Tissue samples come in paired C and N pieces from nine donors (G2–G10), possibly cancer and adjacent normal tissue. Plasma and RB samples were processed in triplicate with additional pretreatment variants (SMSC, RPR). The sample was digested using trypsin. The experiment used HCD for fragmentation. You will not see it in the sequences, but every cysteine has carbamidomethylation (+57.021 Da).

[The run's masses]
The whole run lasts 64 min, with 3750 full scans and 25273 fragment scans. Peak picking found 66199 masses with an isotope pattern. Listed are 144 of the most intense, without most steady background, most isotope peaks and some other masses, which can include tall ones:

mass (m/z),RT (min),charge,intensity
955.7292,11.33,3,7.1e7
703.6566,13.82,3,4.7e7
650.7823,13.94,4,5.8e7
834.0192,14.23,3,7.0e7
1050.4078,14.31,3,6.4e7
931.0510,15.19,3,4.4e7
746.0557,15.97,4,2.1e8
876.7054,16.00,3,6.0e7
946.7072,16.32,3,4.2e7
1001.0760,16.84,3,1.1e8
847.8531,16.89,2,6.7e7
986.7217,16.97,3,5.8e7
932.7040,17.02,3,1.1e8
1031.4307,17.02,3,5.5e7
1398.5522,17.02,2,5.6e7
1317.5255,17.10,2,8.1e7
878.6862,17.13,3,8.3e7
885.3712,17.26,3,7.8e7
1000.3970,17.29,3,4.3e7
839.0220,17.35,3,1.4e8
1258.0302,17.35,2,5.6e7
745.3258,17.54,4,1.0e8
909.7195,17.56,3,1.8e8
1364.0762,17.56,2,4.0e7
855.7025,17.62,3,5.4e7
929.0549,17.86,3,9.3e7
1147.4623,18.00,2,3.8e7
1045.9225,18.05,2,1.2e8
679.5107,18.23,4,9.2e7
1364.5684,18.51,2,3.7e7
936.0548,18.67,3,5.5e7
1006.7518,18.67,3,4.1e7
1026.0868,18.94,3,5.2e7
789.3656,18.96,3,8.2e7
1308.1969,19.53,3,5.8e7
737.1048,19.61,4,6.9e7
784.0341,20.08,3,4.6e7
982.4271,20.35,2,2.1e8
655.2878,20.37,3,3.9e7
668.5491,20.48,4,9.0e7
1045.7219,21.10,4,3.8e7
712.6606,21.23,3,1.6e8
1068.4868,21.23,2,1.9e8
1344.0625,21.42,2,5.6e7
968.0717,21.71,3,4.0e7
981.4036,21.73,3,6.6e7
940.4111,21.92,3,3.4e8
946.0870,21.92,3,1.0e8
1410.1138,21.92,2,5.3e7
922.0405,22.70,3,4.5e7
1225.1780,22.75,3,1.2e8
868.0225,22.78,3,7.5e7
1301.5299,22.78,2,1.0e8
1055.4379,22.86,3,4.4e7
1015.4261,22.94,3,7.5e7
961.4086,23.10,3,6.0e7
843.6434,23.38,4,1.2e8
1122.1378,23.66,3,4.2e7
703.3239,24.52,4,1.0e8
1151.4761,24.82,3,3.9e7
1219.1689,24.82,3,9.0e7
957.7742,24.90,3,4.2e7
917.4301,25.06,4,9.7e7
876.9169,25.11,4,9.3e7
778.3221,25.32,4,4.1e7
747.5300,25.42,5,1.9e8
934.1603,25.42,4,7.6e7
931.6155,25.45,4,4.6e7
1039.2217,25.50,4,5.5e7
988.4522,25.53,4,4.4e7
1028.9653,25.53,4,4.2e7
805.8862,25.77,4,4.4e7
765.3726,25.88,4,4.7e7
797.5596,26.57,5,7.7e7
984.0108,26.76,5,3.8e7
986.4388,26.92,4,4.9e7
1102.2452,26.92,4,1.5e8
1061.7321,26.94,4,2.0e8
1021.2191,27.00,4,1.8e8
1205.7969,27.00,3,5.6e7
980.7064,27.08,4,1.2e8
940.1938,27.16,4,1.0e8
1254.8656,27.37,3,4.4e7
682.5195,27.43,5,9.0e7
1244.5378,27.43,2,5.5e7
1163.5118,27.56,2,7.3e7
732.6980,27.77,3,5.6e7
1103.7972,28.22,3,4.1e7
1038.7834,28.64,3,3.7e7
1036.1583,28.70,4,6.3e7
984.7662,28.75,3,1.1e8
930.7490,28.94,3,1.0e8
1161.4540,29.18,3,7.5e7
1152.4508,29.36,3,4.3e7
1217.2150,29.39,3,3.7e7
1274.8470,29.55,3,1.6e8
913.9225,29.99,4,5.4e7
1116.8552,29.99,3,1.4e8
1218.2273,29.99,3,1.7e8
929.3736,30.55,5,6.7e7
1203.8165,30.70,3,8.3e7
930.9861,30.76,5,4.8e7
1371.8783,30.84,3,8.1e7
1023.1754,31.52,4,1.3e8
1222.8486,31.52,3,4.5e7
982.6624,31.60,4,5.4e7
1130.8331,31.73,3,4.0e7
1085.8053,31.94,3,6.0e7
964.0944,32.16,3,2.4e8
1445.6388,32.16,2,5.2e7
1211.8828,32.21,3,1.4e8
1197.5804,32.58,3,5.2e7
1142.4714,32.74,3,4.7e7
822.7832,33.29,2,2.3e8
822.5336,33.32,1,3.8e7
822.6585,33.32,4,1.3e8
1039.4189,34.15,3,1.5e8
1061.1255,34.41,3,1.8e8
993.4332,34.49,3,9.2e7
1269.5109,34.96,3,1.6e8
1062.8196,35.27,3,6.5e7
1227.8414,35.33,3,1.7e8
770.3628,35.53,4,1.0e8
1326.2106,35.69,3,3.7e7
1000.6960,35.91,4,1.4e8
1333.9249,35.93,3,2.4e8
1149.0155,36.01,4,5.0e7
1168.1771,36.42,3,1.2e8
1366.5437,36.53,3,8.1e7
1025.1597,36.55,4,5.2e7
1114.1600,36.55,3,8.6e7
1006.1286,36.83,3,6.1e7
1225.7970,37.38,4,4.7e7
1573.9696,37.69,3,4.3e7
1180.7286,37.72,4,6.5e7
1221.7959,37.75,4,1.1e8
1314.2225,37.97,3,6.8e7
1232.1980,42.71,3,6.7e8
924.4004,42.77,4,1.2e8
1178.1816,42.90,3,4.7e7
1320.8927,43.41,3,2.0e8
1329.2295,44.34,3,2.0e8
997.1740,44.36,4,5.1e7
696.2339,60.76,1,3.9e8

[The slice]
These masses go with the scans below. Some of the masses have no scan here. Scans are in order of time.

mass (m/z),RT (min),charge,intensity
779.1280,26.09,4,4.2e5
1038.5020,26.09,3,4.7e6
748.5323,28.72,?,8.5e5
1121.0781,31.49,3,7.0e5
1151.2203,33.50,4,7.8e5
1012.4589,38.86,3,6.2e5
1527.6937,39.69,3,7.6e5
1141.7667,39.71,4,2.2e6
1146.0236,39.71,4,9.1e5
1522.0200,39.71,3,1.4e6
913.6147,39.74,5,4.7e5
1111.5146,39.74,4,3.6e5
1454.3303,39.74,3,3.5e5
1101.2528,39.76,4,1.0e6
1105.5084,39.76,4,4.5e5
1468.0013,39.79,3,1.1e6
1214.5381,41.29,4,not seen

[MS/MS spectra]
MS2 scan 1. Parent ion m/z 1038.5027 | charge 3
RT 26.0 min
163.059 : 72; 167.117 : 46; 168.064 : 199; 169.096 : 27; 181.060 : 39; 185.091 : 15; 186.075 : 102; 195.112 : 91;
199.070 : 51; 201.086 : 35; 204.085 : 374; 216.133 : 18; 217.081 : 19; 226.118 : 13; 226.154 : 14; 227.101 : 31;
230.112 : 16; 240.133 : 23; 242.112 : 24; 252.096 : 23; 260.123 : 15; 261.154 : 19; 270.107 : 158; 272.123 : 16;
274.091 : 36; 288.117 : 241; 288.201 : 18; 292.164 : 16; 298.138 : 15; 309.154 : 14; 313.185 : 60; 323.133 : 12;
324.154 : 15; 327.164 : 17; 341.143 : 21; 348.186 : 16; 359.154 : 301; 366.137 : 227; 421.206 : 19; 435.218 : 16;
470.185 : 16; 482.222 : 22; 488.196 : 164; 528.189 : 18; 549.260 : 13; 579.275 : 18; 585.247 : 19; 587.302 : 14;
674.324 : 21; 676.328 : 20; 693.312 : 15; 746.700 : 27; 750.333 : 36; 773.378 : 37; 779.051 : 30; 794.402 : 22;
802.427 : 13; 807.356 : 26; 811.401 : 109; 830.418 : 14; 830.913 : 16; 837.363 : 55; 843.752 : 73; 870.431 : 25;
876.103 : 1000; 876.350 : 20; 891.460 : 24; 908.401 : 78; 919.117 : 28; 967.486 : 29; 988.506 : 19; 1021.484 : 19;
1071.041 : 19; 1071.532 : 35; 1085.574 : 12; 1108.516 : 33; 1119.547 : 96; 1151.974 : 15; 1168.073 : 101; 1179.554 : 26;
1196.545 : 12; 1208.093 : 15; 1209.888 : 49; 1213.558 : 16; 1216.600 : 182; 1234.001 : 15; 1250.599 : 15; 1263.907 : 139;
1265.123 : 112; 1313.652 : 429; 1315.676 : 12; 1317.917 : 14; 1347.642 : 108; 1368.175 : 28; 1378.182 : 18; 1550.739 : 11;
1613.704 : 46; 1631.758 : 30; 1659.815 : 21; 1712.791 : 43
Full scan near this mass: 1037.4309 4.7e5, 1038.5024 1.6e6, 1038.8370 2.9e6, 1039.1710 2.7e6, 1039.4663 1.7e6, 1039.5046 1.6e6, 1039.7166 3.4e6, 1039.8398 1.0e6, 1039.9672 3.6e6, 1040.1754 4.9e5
Proposed peptides: {"[Acetyl]-SSAAEPPPPPPPESAPSKPAASIASGGSNSSNK": 0.99}
What each peak is: 167.12 (int. PP-28); 169.10 (int. AP); 185.09 (int. PS); 195.11 (int. PP); 199.07 (b2-18); 201.09 (int. AE); 216.13 (int. SK); 217.08 (b2); 226.15 (int. KP); 227.10 (int. EP); 230.11 (int. SAA); 240.13 (int. PAA); 260.12 (a3); 261.15 (y2); 270.11 (b3-18); 272.12 (int. AAE); 288.12 (b3); 292.16 (int. PPP); 298.14 (int. AEP); 313.19 (int. PSK); 324.15 (int. EPP); 327.16 (int. PAAS); 341.14 (b4-18); 348.19 (y3); 359.15 (b4); 421.21 (int. EPPP); 435.22 (y4); 470.19 (b5-18); 482.22 (int. PPESA); 488.20 (b5); 549.26 (y5); 579.28 (int. PPPESA); 585.25 (b6); 674.32 (y15^2); 693.31 (y7); 750.33 (y8); 773.38 (y17-17^2); 830.42 (y18^2); 830.91 (y18^2 M+1); 837.36 (y9); 908.40 (y10); 1021.48 (y11); 1108.52 (y12); 1119.55 (y24^2); 1168.07 (y25^2); 1179.55 (y13); 1208.09 (y26-17^2); 1216.60 (y26^2); 1250.60 (y14); 1265.12 (y27^2); 1313.65 (y28^2); 1347.64 (y15); 1378.18 (y29^2); 1659.82 (y18)

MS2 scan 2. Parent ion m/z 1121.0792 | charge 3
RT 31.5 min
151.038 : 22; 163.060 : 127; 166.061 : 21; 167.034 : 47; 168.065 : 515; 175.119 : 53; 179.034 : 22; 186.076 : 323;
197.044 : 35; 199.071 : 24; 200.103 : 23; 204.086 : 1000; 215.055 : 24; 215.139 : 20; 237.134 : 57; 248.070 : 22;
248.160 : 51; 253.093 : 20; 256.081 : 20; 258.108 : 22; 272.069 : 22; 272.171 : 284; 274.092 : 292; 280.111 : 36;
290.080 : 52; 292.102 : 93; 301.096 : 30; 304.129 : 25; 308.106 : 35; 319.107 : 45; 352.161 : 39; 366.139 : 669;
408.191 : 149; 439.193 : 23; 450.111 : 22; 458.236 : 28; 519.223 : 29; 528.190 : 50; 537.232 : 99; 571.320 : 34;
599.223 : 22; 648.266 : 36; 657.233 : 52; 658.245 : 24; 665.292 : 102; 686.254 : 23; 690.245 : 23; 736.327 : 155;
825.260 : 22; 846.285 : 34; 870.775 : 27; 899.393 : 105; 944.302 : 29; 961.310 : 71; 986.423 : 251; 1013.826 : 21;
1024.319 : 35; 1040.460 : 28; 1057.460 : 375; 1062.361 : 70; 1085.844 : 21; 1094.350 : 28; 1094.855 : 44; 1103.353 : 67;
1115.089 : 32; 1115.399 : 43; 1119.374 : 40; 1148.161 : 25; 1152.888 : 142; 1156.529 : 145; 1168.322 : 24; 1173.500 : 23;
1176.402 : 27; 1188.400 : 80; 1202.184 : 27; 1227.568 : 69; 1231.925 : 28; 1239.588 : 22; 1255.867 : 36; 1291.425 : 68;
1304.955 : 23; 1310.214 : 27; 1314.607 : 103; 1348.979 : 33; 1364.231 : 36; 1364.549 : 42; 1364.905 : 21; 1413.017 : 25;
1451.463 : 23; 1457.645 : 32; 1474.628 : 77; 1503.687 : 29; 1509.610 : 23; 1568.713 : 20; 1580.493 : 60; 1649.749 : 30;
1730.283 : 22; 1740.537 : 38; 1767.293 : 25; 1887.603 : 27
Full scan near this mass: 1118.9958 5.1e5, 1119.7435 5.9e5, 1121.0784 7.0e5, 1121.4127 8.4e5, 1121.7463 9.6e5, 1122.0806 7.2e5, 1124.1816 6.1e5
Proposed peptides: {"VHDSCSCDTGGDCECFCSAVASYAQECTK": 0.99}
What each peak is: 237.13 (b2); 248.16 (y2); 301.10 (int. CSA-18); 319.11 (int. CSA); 352.16 (b3); 408.19 (y3); 439.19 (b4); 450.11 (int. CEC); 519.22 (y4-18); 537.23 (y4); 599.22 (b5); 648.27 (y5-17); 665.29 (y5); 686.25 (b6); 736.33 (y6); 846.29 (b7); 870.78 (b15^2); 899.39 (y7); 944.30 (b16^2); 961.31 (b8); 986.42 (y8); 1024.32 (b17^2); 1057.46 (y9); 1062.36 (b9); 1094.35 (b19-18^2); 1094.86 (b19-18^2 M+1); 1103.35 (b19^2); 1115.40 (parent-17^3); 1119.37 (b10); 1152.89 (b20^2); 1156.53 (y10); 1176.40 (b11); 1188.40 (b21^2); 1227.57 (y11); 1231.93 (b22^2); 1291.43 (b12); 1314.61 (y12); 1348.98 (b24^2); 1451.46 (b13); 1474.63 (y13); 1580.49 (b14); 1740.54 (b15); 1887.60 (b16)

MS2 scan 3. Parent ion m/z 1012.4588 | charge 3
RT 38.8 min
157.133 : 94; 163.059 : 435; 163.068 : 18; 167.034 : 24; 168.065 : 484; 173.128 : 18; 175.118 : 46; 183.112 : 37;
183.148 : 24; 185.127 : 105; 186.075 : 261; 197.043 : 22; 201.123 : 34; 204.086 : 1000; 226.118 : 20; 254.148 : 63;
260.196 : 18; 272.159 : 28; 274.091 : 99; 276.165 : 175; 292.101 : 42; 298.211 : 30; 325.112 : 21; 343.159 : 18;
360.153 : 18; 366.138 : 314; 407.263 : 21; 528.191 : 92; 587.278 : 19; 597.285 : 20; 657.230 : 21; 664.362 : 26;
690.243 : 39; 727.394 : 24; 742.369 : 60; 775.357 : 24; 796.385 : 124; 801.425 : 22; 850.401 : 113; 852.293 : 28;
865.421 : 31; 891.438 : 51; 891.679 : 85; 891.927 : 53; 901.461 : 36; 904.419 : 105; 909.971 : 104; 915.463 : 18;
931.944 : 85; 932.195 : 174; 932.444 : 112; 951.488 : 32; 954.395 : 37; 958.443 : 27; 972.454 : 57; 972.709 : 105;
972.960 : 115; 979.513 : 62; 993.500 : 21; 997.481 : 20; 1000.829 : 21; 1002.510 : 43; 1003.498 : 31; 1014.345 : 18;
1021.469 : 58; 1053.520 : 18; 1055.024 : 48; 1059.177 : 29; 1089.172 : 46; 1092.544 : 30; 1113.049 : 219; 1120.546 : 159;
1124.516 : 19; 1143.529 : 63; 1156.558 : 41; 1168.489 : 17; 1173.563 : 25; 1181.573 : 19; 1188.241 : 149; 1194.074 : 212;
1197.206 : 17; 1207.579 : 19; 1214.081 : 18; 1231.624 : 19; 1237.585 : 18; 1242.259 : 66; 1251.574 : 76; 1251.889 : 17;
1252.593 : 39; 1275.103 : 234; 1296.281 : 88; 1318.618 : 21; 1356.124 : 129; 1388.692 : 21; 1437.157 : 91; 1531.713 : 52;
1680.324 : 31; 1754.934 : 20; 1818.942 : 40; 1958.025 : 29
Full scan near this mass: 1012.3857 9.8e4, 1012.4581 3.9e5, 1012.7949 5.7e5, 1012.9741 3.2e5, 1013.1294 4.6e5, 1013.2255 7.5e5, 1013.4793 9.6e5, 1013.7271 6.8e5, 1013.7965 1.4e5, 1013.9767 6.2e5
Proposed peptides: {"LSALDNLLNHSSM[Oxidation]FLK plus an N-glycan near 1216 Da; its composition is open": 0.90}
What each peak is: 157.13 (int. AL-28); 168.07 (HexNAc-2H2O); 173.13 (a2); 183.11 (b2-18); 185.13 (int. AL); 186.08 (HexNAc-H2O); 201.12 (b2); 204.09 (HexNAc); 254.15 (b3-18); 260.20 (y2); 272.16 (b3); 343.16 (int. LDN); 366.14 (HexHexNAc); 407.26 (y3); 528.19 (Hex2HexNAc); 597.29 (b6-17); 664.36 (y6-64); 727.39 (b7); 742.37 (Y2^3); 796.39 (Y3^3); 801.43 (y7-64); 850.40 (Y4^3); 865.42 (y7); 904.42 (Y5^3); 909.97 (Y0^2); 915.46 (y8-64); 1092.54 (y9); 1113.05 (Y2^2); 1194.07 (Y3^2); 1275.10 (Y4^2); 1356.12 (Y5^2); 1818.94 (Y0)

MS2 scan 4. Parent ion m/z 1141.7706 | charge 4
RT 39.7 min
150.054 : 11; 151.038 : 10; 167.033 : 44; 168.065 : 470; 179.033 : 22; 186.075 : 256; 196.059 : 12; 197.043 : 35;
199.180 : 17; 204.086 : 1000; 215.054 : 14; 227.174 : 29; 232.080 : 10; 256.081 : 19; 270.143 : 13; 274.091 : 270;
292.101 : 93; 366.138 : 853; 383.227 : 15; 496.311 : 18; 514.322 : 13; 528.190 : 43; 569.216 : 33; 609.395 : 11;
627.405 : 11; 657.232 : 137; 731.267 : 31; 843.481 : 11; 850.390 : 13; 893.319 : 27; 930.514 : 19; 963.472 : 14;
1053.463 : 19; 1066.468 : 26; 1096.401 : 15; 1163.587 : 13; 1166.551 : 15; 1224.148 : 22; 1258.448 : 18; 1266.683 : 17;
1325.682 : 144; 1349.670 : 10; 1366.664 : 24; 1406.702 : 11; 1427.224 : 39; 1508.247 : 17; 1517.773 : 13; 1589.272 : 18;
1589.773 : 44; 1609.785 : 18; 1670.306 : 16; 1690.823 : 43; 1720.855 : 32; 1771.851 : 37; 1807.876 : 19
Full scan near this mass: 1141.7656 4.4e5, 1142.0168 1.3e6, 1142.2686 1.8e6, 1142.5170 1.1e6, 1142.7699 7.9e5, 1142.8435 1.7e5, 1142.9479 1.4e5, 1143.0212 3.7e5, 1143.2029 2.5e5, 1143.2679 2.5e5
Proposed peptides: {"LLISSLSESPASVSILSQADN[Glycan:HexNAc5Hex5NeuAc1]TSK": 0.90}
What each peak is: 168.07 (HexNAc-2H2O); 186.08 (HexNAc-H2O); 199.18 (a2); 204.09 (HexNAc); 227.17 (b2); 274.09 (NeuAc-H2O); 292.10 (NeuAc); 366.14 (HexHexNAc); 496.31 (b5-18); 514.32 (b5); 528.19 (Hex2HexNAc); 609.40 (b6-18); 627.41 (b6); 657.23 (HexHexNAcNeuAc); 843.48 (b8); 850.39 (y8); 930.51 (b9); 963.47 (y9); 1163.59 (y11); 1224.15 (Y0^2); 1266.68 (b13-18); 1325.68 (Y1^2); 1427.22 (Y2^2); 1508.25 (Y3^2); 1517.77 (y15); 1589.27 (Y4^2); 1589.77 (Y4^2 M+1); 1670.31 (Y5^2)

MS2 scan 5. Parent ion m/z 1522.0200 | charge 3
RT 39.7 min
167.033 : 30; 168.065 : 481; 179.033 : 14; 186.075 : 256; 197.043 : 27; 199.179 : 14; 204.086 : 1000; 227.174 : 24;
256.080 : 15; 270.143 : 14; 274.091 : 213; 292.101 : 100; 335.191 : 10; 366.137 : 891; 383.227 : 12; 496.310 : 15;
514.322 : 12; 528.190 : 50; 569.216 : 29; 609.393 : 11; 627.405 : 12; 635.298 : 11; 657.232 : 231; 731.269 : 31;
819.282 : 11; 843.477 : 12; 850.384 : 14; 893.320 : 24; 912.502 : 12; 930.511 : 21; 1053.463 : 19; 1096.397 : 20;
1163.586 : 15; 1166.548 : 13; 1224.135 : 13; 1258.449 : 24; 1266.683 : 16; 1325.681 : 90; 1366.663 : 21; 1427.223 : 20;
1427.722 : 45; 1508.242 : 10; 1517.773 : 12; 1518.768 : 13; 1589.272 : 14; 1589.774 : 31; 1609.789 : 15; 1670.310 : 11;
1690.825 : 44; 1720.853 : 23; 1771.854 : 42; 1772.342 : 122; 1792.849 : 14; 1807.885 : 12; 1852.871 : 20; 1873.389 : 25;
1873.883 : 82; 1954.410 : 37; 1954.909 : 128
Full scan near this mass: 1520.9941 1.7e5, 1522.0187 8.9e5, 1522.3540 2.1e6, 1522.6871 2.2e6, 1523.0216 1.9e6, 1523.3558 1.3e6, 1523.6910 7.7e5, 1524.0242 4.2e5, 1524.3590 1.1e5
Proposed peptides: {"LLISSLSESPASVSILSQADN[Glycan:HexNAc5Hex5NeuAc1]TSK": 0.90}
What each peak is: 168.07 (HexNAc-2H2O); 186.08 (HexNAc-H2O); 199.18 (a2); 204.09 (HexNAc); 227.17 (b2); 274.09 (NeuAc-H2O); 292.10 (NeuAc); 335.19 (y3); 366.14 (HexHexNAc); 496.31 (b5-18); 514.32 (b5); 528.19 (Hex2HexNAc); 609.39 (b6-18); 627.41 (b6); 635.30 (y6); 657.23 (HexHexNAcNeuAc); 843.48 (b8); 850.38 (y8); 912.50 (b9-18); 930.51 (b9); 1163.59 (y11); 1224.14 (Y0^2); 1266.68 (b13-18); 1325.68 (Y1^2); 1427.22 (Y2^2); 1427.72 (Y2^2 M+1); 1508.24 (Y3^2); 1517.77 (y15); 1518.77 (y15 M+1); 1589.27 (Y4^2); 1589.77 (Y4^2 M+1); 1670.31 (Y5^2)

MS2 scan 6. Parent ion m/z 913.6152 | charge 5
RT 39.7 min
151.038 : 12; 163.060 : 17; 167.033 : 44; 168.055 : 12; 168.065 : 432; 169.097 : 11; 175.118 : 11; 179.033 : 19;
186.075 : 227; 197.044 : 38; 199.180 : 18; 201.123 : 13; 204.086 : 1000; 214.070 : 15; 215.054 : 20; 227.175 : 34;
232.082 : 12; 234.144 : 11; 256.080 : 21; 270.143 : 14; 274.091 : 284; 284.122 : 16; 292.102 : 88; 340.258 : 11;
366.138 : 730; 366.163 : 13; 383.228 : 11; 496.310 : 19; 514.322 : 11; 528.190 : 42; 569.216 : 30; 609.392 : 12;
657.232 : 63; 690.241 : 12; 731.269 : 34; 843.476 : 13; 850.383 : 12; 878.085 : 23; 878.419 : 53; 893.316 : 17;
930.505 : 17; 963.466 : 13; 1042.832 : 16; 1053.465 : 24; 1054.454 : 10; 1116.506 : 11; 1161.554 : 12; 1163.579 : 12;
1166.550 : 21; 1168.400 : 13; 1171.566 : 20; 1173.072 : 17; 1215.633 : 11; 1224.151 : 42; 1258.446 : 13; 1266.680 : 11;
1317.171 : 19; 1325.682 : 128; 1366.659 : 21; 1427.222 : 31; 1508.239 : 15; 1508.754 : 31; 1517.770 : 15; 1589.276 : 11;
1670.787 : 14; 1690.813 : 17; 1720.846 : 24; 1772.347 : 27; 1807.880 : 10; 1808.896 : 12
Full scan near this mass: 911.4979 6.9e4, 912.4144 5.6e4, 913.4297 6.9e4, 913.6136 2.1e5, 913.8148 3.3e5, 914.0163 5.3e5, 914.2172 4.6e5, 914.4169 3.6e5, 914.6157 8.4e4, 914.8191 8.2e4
Proposed peptides: {"LLISSLSESPASVSILSQADN[Glycan:HexNAc5Hex5NeuAc1]TSK": 0.90}
What each peak is: 168.07 (HexNAc-2H2O); 169.10 (int. PA); 186.08 (HexNAc-H2O); 199.18 (a2); 201.12 (int. IS); 204.09 (HexNAc); 227.18 (b2); 234.14 (y2); 274.09 (NeuAc-H2O); 292.10 (NeuAc); 340.26 (b3); 366.14 (HexHexNAc); 496.31 (b5-18); 514.32 (b5); 528.19 (Hex2HexNAc); 609.39 (b6-18); 657.23 (HexHexNAcNeuAc); 843.48 (b8); 850.38 (y8); 930.51 (b9); 963.47 (y9); 1163.58 (y11); 1224.15 (Y0^2); 1266.68 (b13-18); 1325.68 (Y1^2); 1427.22 (Y2^2); 1508.24 (Y3^2); 1517.77 (y15); 1589.28 (Y4^2)

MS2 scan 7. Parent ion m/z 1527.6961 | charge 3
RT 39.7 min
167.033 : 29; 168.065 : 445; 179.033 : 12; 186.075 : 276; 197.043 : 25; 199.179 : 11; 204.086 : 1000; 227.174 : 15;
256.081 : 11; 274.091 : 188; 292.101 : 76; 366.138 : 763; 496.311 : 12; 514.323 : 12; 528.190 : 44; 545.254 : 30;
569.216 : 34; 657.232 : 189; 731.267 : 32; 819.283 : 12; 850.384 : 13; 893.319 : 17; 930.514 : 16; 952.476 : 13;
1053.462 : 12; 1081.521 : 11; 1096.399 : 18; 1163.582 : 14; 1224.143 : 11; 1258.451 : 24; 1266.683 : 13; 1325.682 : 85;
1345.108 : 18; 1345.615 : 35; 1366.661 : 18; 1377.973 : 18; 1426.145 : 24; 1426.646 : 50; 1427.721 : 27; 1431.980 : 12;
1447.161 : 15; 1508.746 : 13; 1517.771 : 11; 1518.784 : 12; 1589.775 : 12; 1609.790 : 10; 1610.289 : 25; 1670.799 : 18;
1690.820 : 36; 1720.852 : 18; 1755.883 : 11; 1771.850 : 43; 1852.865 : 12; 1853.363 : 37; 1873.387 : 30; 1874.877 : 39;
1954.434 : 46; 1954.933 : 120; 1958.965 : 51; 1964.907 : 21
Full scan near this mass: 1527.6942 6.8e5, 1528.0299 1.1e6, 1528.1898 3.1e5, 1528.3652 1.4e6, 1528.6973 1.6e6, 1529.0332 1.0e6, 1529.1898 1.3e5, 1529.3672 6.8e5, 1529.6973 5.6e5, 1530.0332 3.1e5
Proposed peptides: {"LLISSLSESPASVSILSQADNTSK carrying about 2134 Da of N-glycan of unsettled composition": 0.90}
What each peak is: 168.07 (HexNAc-2H2O); 186.08 (HexNAc-H2O); 199.18 (a2); 204.09 (HexNAc); 227.17 (b2); 366.14 (HexHexNAc); 496.31 (b5-18); 514.32 (b5); 528.19 (Hex2HexNAc); 850.38 (y8); 930.51 (b9); 1163.58 (y11); 1224.14 (Y0^2); 1266.68 (b13-18); 1325.68 (Y1^2); 1517.77 (y15); 1518.78 (y15 M+1)

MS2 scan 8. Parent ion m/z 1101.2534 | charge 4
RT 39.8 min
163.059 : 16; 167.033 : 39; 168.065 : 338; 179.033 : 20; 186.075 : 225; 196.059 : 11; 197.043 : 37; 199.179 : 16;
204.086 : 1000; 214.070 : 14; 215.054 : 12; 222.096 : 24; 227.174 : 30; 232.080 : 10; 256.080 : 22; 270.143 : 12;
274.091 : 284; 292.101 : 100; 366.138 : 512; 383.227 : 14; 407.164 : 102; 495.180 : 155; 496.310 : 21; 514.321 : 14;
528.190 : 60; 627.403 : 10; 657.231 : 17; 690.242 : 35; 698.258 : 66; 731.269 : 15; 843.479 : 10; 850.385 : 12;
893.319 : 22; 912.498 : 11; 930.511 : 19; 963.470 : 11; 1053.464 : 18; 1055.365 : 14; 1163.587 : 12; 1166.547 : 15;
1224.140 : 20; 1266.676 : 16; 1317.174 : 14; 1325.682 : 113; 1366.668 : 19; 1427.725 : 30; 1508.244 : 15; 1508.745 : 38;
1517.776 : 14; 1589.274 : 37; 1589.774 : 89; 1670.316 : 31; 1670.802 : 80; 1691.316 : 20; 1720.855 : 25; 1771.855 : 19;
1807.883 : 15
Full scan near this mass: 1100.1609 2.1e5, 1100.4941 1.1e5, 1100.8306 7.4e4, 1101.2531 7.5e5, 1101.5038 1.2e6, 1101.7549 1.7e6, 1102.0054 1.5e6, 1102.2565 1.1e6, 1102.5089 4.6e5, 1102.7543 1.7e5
Proposed peptides: {"LLISSLSESPASVSILSQADN[Glycan:HexNAc5Hex4NeuAc1]TSK": 0.90}
What each peak is: 168.07 (HexNAc-2H2O); 186.08 (HexNAc-H2O); 199.18 (a2); 204.09 (HexNAc); 227.17 (b2); 274.09 (NeuAc-H2O); 292.10 (NeuAc); 366.14 (HexHexNAc); 496.31 (b5-18); 514.32 (b5); 528.19 (Hex2HexNAc); 627.40 (b6); 657.23 (HexHexNAcNeuAc); 843.48 (b8); 850.39 (y8); 912.50 (b9-18); 930.51 (b9); 963.47 (y9); 1163.59 (y11); 1224.14 (Y0^2); 1325.68 (Y1^2); 1508.24 (Y3^2); 1508.75 (Y3^2 M+1); 1517.78 (y15); 1589.27 (Y4^2); 1589.77 (Y4^2 M+1)

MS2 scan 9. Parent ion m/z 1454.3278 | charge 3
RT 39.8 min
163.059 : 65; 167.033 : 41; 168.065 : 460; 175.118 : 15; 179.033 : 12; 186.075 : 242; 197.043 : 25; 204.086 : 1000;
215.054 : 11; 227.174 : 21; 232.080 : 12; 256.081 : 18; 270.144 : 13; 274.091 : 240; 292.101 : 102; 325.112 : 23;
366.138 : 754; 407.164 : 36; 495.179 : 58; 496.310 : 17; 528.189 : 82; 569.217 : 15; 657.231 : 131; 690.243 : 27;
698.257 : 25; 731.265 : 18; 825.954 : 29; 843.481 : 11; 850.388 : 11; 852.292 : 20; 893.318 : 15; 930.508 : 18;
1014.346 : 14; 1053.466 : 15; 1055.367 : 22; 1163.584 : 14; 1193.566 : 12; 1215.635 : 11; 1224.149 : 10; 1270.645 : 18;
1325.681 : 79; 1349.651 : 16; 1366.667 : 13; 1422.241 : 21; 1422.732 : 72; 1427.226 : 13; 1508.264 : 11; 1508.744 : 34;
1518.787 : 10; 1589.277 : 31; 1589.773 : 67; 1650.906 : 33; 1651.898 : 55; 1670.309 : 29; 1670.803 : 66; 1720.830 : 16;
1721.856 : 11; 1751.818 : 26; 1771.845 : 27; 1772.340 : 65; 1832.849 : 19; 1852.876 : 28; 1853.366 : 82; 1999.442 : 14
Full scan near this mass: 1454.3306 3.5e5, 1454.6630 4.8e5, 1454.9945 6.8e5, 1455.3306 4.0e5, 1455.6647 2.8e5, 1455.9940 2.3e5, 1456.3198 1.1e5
Proposed peptides: {"LLISSLSESPASVSILSQADN[Glycan:HexNAc4Hex5NeuAc1]TSK": 0.90}
What each peak is: 168.07 (HexNAc-2H2O); 186.08 (HexNAc-H2O); 204.09 (HexNAc); 227.17 (b2); 274.09 (NeuAc-H2O); 292.10 (NeuAc); 366.14 (HexHexNAc); 496.31 (b5-18); 528.19 (Hex2HexNAc); 657.23 (HexHexNAcNeuAc); 843.48 (b8); 850.39 (y8); 930.51 (b9); 1163.58 (y11); 1224.15 (Y0^2); 1325.68 (Y1^2); 1427.23 (Y2^2); 1589.28 (Y4^2); 1589.77 (Y4^2 M+1); 1670.31 (Y5^2); 1670.80 (Y5^2 M+1)

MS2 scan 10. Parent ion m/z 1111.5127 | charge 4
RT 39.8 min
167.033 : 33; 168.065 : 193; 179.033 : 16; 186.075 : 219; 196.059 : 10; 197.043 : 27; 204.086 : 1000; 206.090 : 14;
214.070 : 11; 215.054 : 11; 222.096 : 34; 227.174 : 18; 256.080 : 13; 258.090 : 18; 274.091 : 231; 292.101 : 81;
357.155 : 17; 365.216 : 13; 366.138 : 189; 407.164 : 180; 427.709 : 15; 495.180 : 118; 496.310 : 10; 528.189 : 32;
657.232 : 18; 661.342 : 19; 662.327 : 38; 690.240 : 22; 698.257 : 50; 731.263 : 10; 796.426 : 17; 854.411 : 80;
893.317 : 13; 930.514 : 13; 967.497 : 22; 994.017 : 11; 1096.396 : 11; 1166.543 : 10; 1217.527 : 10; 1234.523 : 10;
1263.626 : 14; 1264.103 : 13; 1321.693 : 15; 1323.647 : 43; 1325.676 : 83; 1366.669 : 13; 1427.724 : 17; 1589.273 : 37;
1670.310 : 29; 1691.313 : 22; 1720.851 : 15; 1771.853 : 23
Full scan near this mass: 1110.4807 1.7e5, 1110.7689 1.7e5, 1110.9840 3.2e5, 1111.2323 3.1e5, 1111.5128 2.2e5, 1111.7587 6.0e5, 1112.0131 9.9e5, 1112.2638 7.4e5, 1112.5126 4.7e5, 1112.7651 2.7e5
Proposed peptides: unidentified

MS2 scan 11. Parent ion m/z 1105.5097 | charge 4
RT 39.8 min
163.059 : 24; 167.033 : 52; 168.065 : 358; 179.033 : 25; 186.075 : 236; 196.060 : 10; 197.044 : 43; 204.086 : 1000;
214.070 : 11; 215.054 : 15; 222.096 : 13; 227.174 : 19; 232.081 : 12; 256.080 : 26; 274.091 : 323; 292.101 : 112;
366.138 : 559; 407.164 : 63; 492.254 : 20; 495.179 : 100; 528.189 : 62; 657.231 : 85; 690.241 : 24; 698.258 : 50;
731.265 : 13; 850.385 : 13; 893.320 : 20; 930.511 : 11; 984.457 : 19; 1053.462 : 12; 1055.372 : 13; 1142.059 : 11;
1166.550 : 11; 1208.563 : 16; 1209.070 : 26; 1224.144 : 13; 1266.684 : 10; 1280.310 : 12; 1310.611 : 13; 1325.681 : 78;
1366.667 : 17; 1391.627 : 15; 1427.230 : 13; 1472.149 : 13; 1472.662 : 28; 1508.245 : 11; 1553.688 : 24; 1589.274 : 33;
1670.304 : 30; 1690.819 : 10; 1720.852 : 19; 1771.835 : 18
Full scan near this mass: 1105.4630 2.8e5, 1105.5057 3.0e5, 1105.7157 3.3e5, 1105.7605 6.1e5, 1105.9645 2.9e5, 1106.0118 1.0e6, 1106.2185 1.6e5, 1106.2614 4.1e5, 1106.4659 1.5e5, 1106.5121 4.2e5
Proposed peptides: unknown

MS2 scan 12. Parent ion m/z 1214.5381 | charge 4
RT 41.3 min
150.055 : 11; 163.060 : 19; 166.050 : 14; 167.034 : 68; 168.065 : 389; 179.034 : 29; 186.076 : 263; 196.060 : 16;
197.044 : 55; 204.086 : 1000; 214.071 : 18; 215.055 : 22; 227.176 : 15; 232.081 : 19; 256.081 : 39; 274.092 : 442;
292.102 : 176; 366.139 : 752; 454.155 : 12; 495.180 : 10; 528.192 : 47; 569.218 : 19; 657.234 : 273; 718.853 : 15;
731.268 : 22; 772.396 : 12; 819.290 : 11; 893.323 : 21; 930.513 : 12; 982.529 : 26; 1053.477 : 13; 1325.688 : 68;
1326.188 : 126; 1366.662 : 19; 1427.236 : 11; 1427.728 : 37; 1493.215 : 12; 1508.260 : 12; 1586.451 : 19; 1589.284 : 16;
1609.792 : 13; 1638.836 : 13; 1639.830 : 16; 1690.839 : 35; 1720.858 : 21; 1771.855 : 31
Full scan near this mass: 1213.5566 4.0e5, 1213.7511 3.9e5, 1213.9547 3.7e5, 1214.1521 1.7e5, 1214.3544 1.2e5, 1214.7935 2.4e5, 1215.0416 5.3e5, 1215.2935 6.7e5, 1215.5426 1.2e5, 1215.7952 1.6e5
Proposed peptides: no confident match

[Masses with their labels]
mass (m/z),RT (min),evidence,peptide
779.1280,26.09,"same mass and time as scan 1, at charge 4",[Acetyl]-SSAAEPPPPPPPESAPSKPAASIASGGSNSSNK
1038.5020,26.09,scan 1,[Acetyl]-SSAAEPPPPPPPESAPSKPAASIASGGSNSSNK
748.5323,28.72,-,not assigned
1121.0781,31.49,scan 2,VHDSCSCDTGGDCECFCSAVASYAQECTK
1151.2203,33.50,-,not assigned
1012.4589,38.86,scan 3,LSALDNLLNHSSM[Oxidation]FLK carrying about 1216 Da of N-glycan of unsettled composition
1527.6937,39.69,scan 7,"LLISSLSESPASVSILSQADNTSK with an N-glycan of about 2134 Da, composition not settled"
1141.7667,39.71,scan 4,LLISSLSESPASVSILSQADN[Glycan:HexNAc5Hex5NeuAc1]TSK
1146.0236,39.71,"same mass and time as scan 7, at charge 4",LLISSLSESPASVSILSQADNTSK plus an N-glycan near 2134 Da; its composition is open
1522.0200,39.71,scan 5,LLISSLSESPASVSILSQADN[Glycan:HexNAc5Hex5NeuAc1]TSK
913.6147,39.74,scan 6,LLISSLSESPASVSILSQADN[Glycan:HexNAc5Hex5NeuAc1]TSK
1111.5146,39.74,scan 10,not assigned
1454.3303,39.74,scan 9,LLISSLSESPASVSILSQADN[Glycan:HexNAc4Hex5NeuAc1]TSK
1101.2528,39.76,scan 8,LLISSLSESPASVSILSQADN[Glycan:HexNAc5Hex4NeuAc1]TSK
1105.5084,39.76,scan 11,not assigned
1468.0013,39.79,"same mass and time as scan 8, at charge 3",LLISSLSESPASVSILSQADN[Glycan:HexNAc5Hex4NeuAc1]TSK
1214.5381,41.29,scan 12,not assigned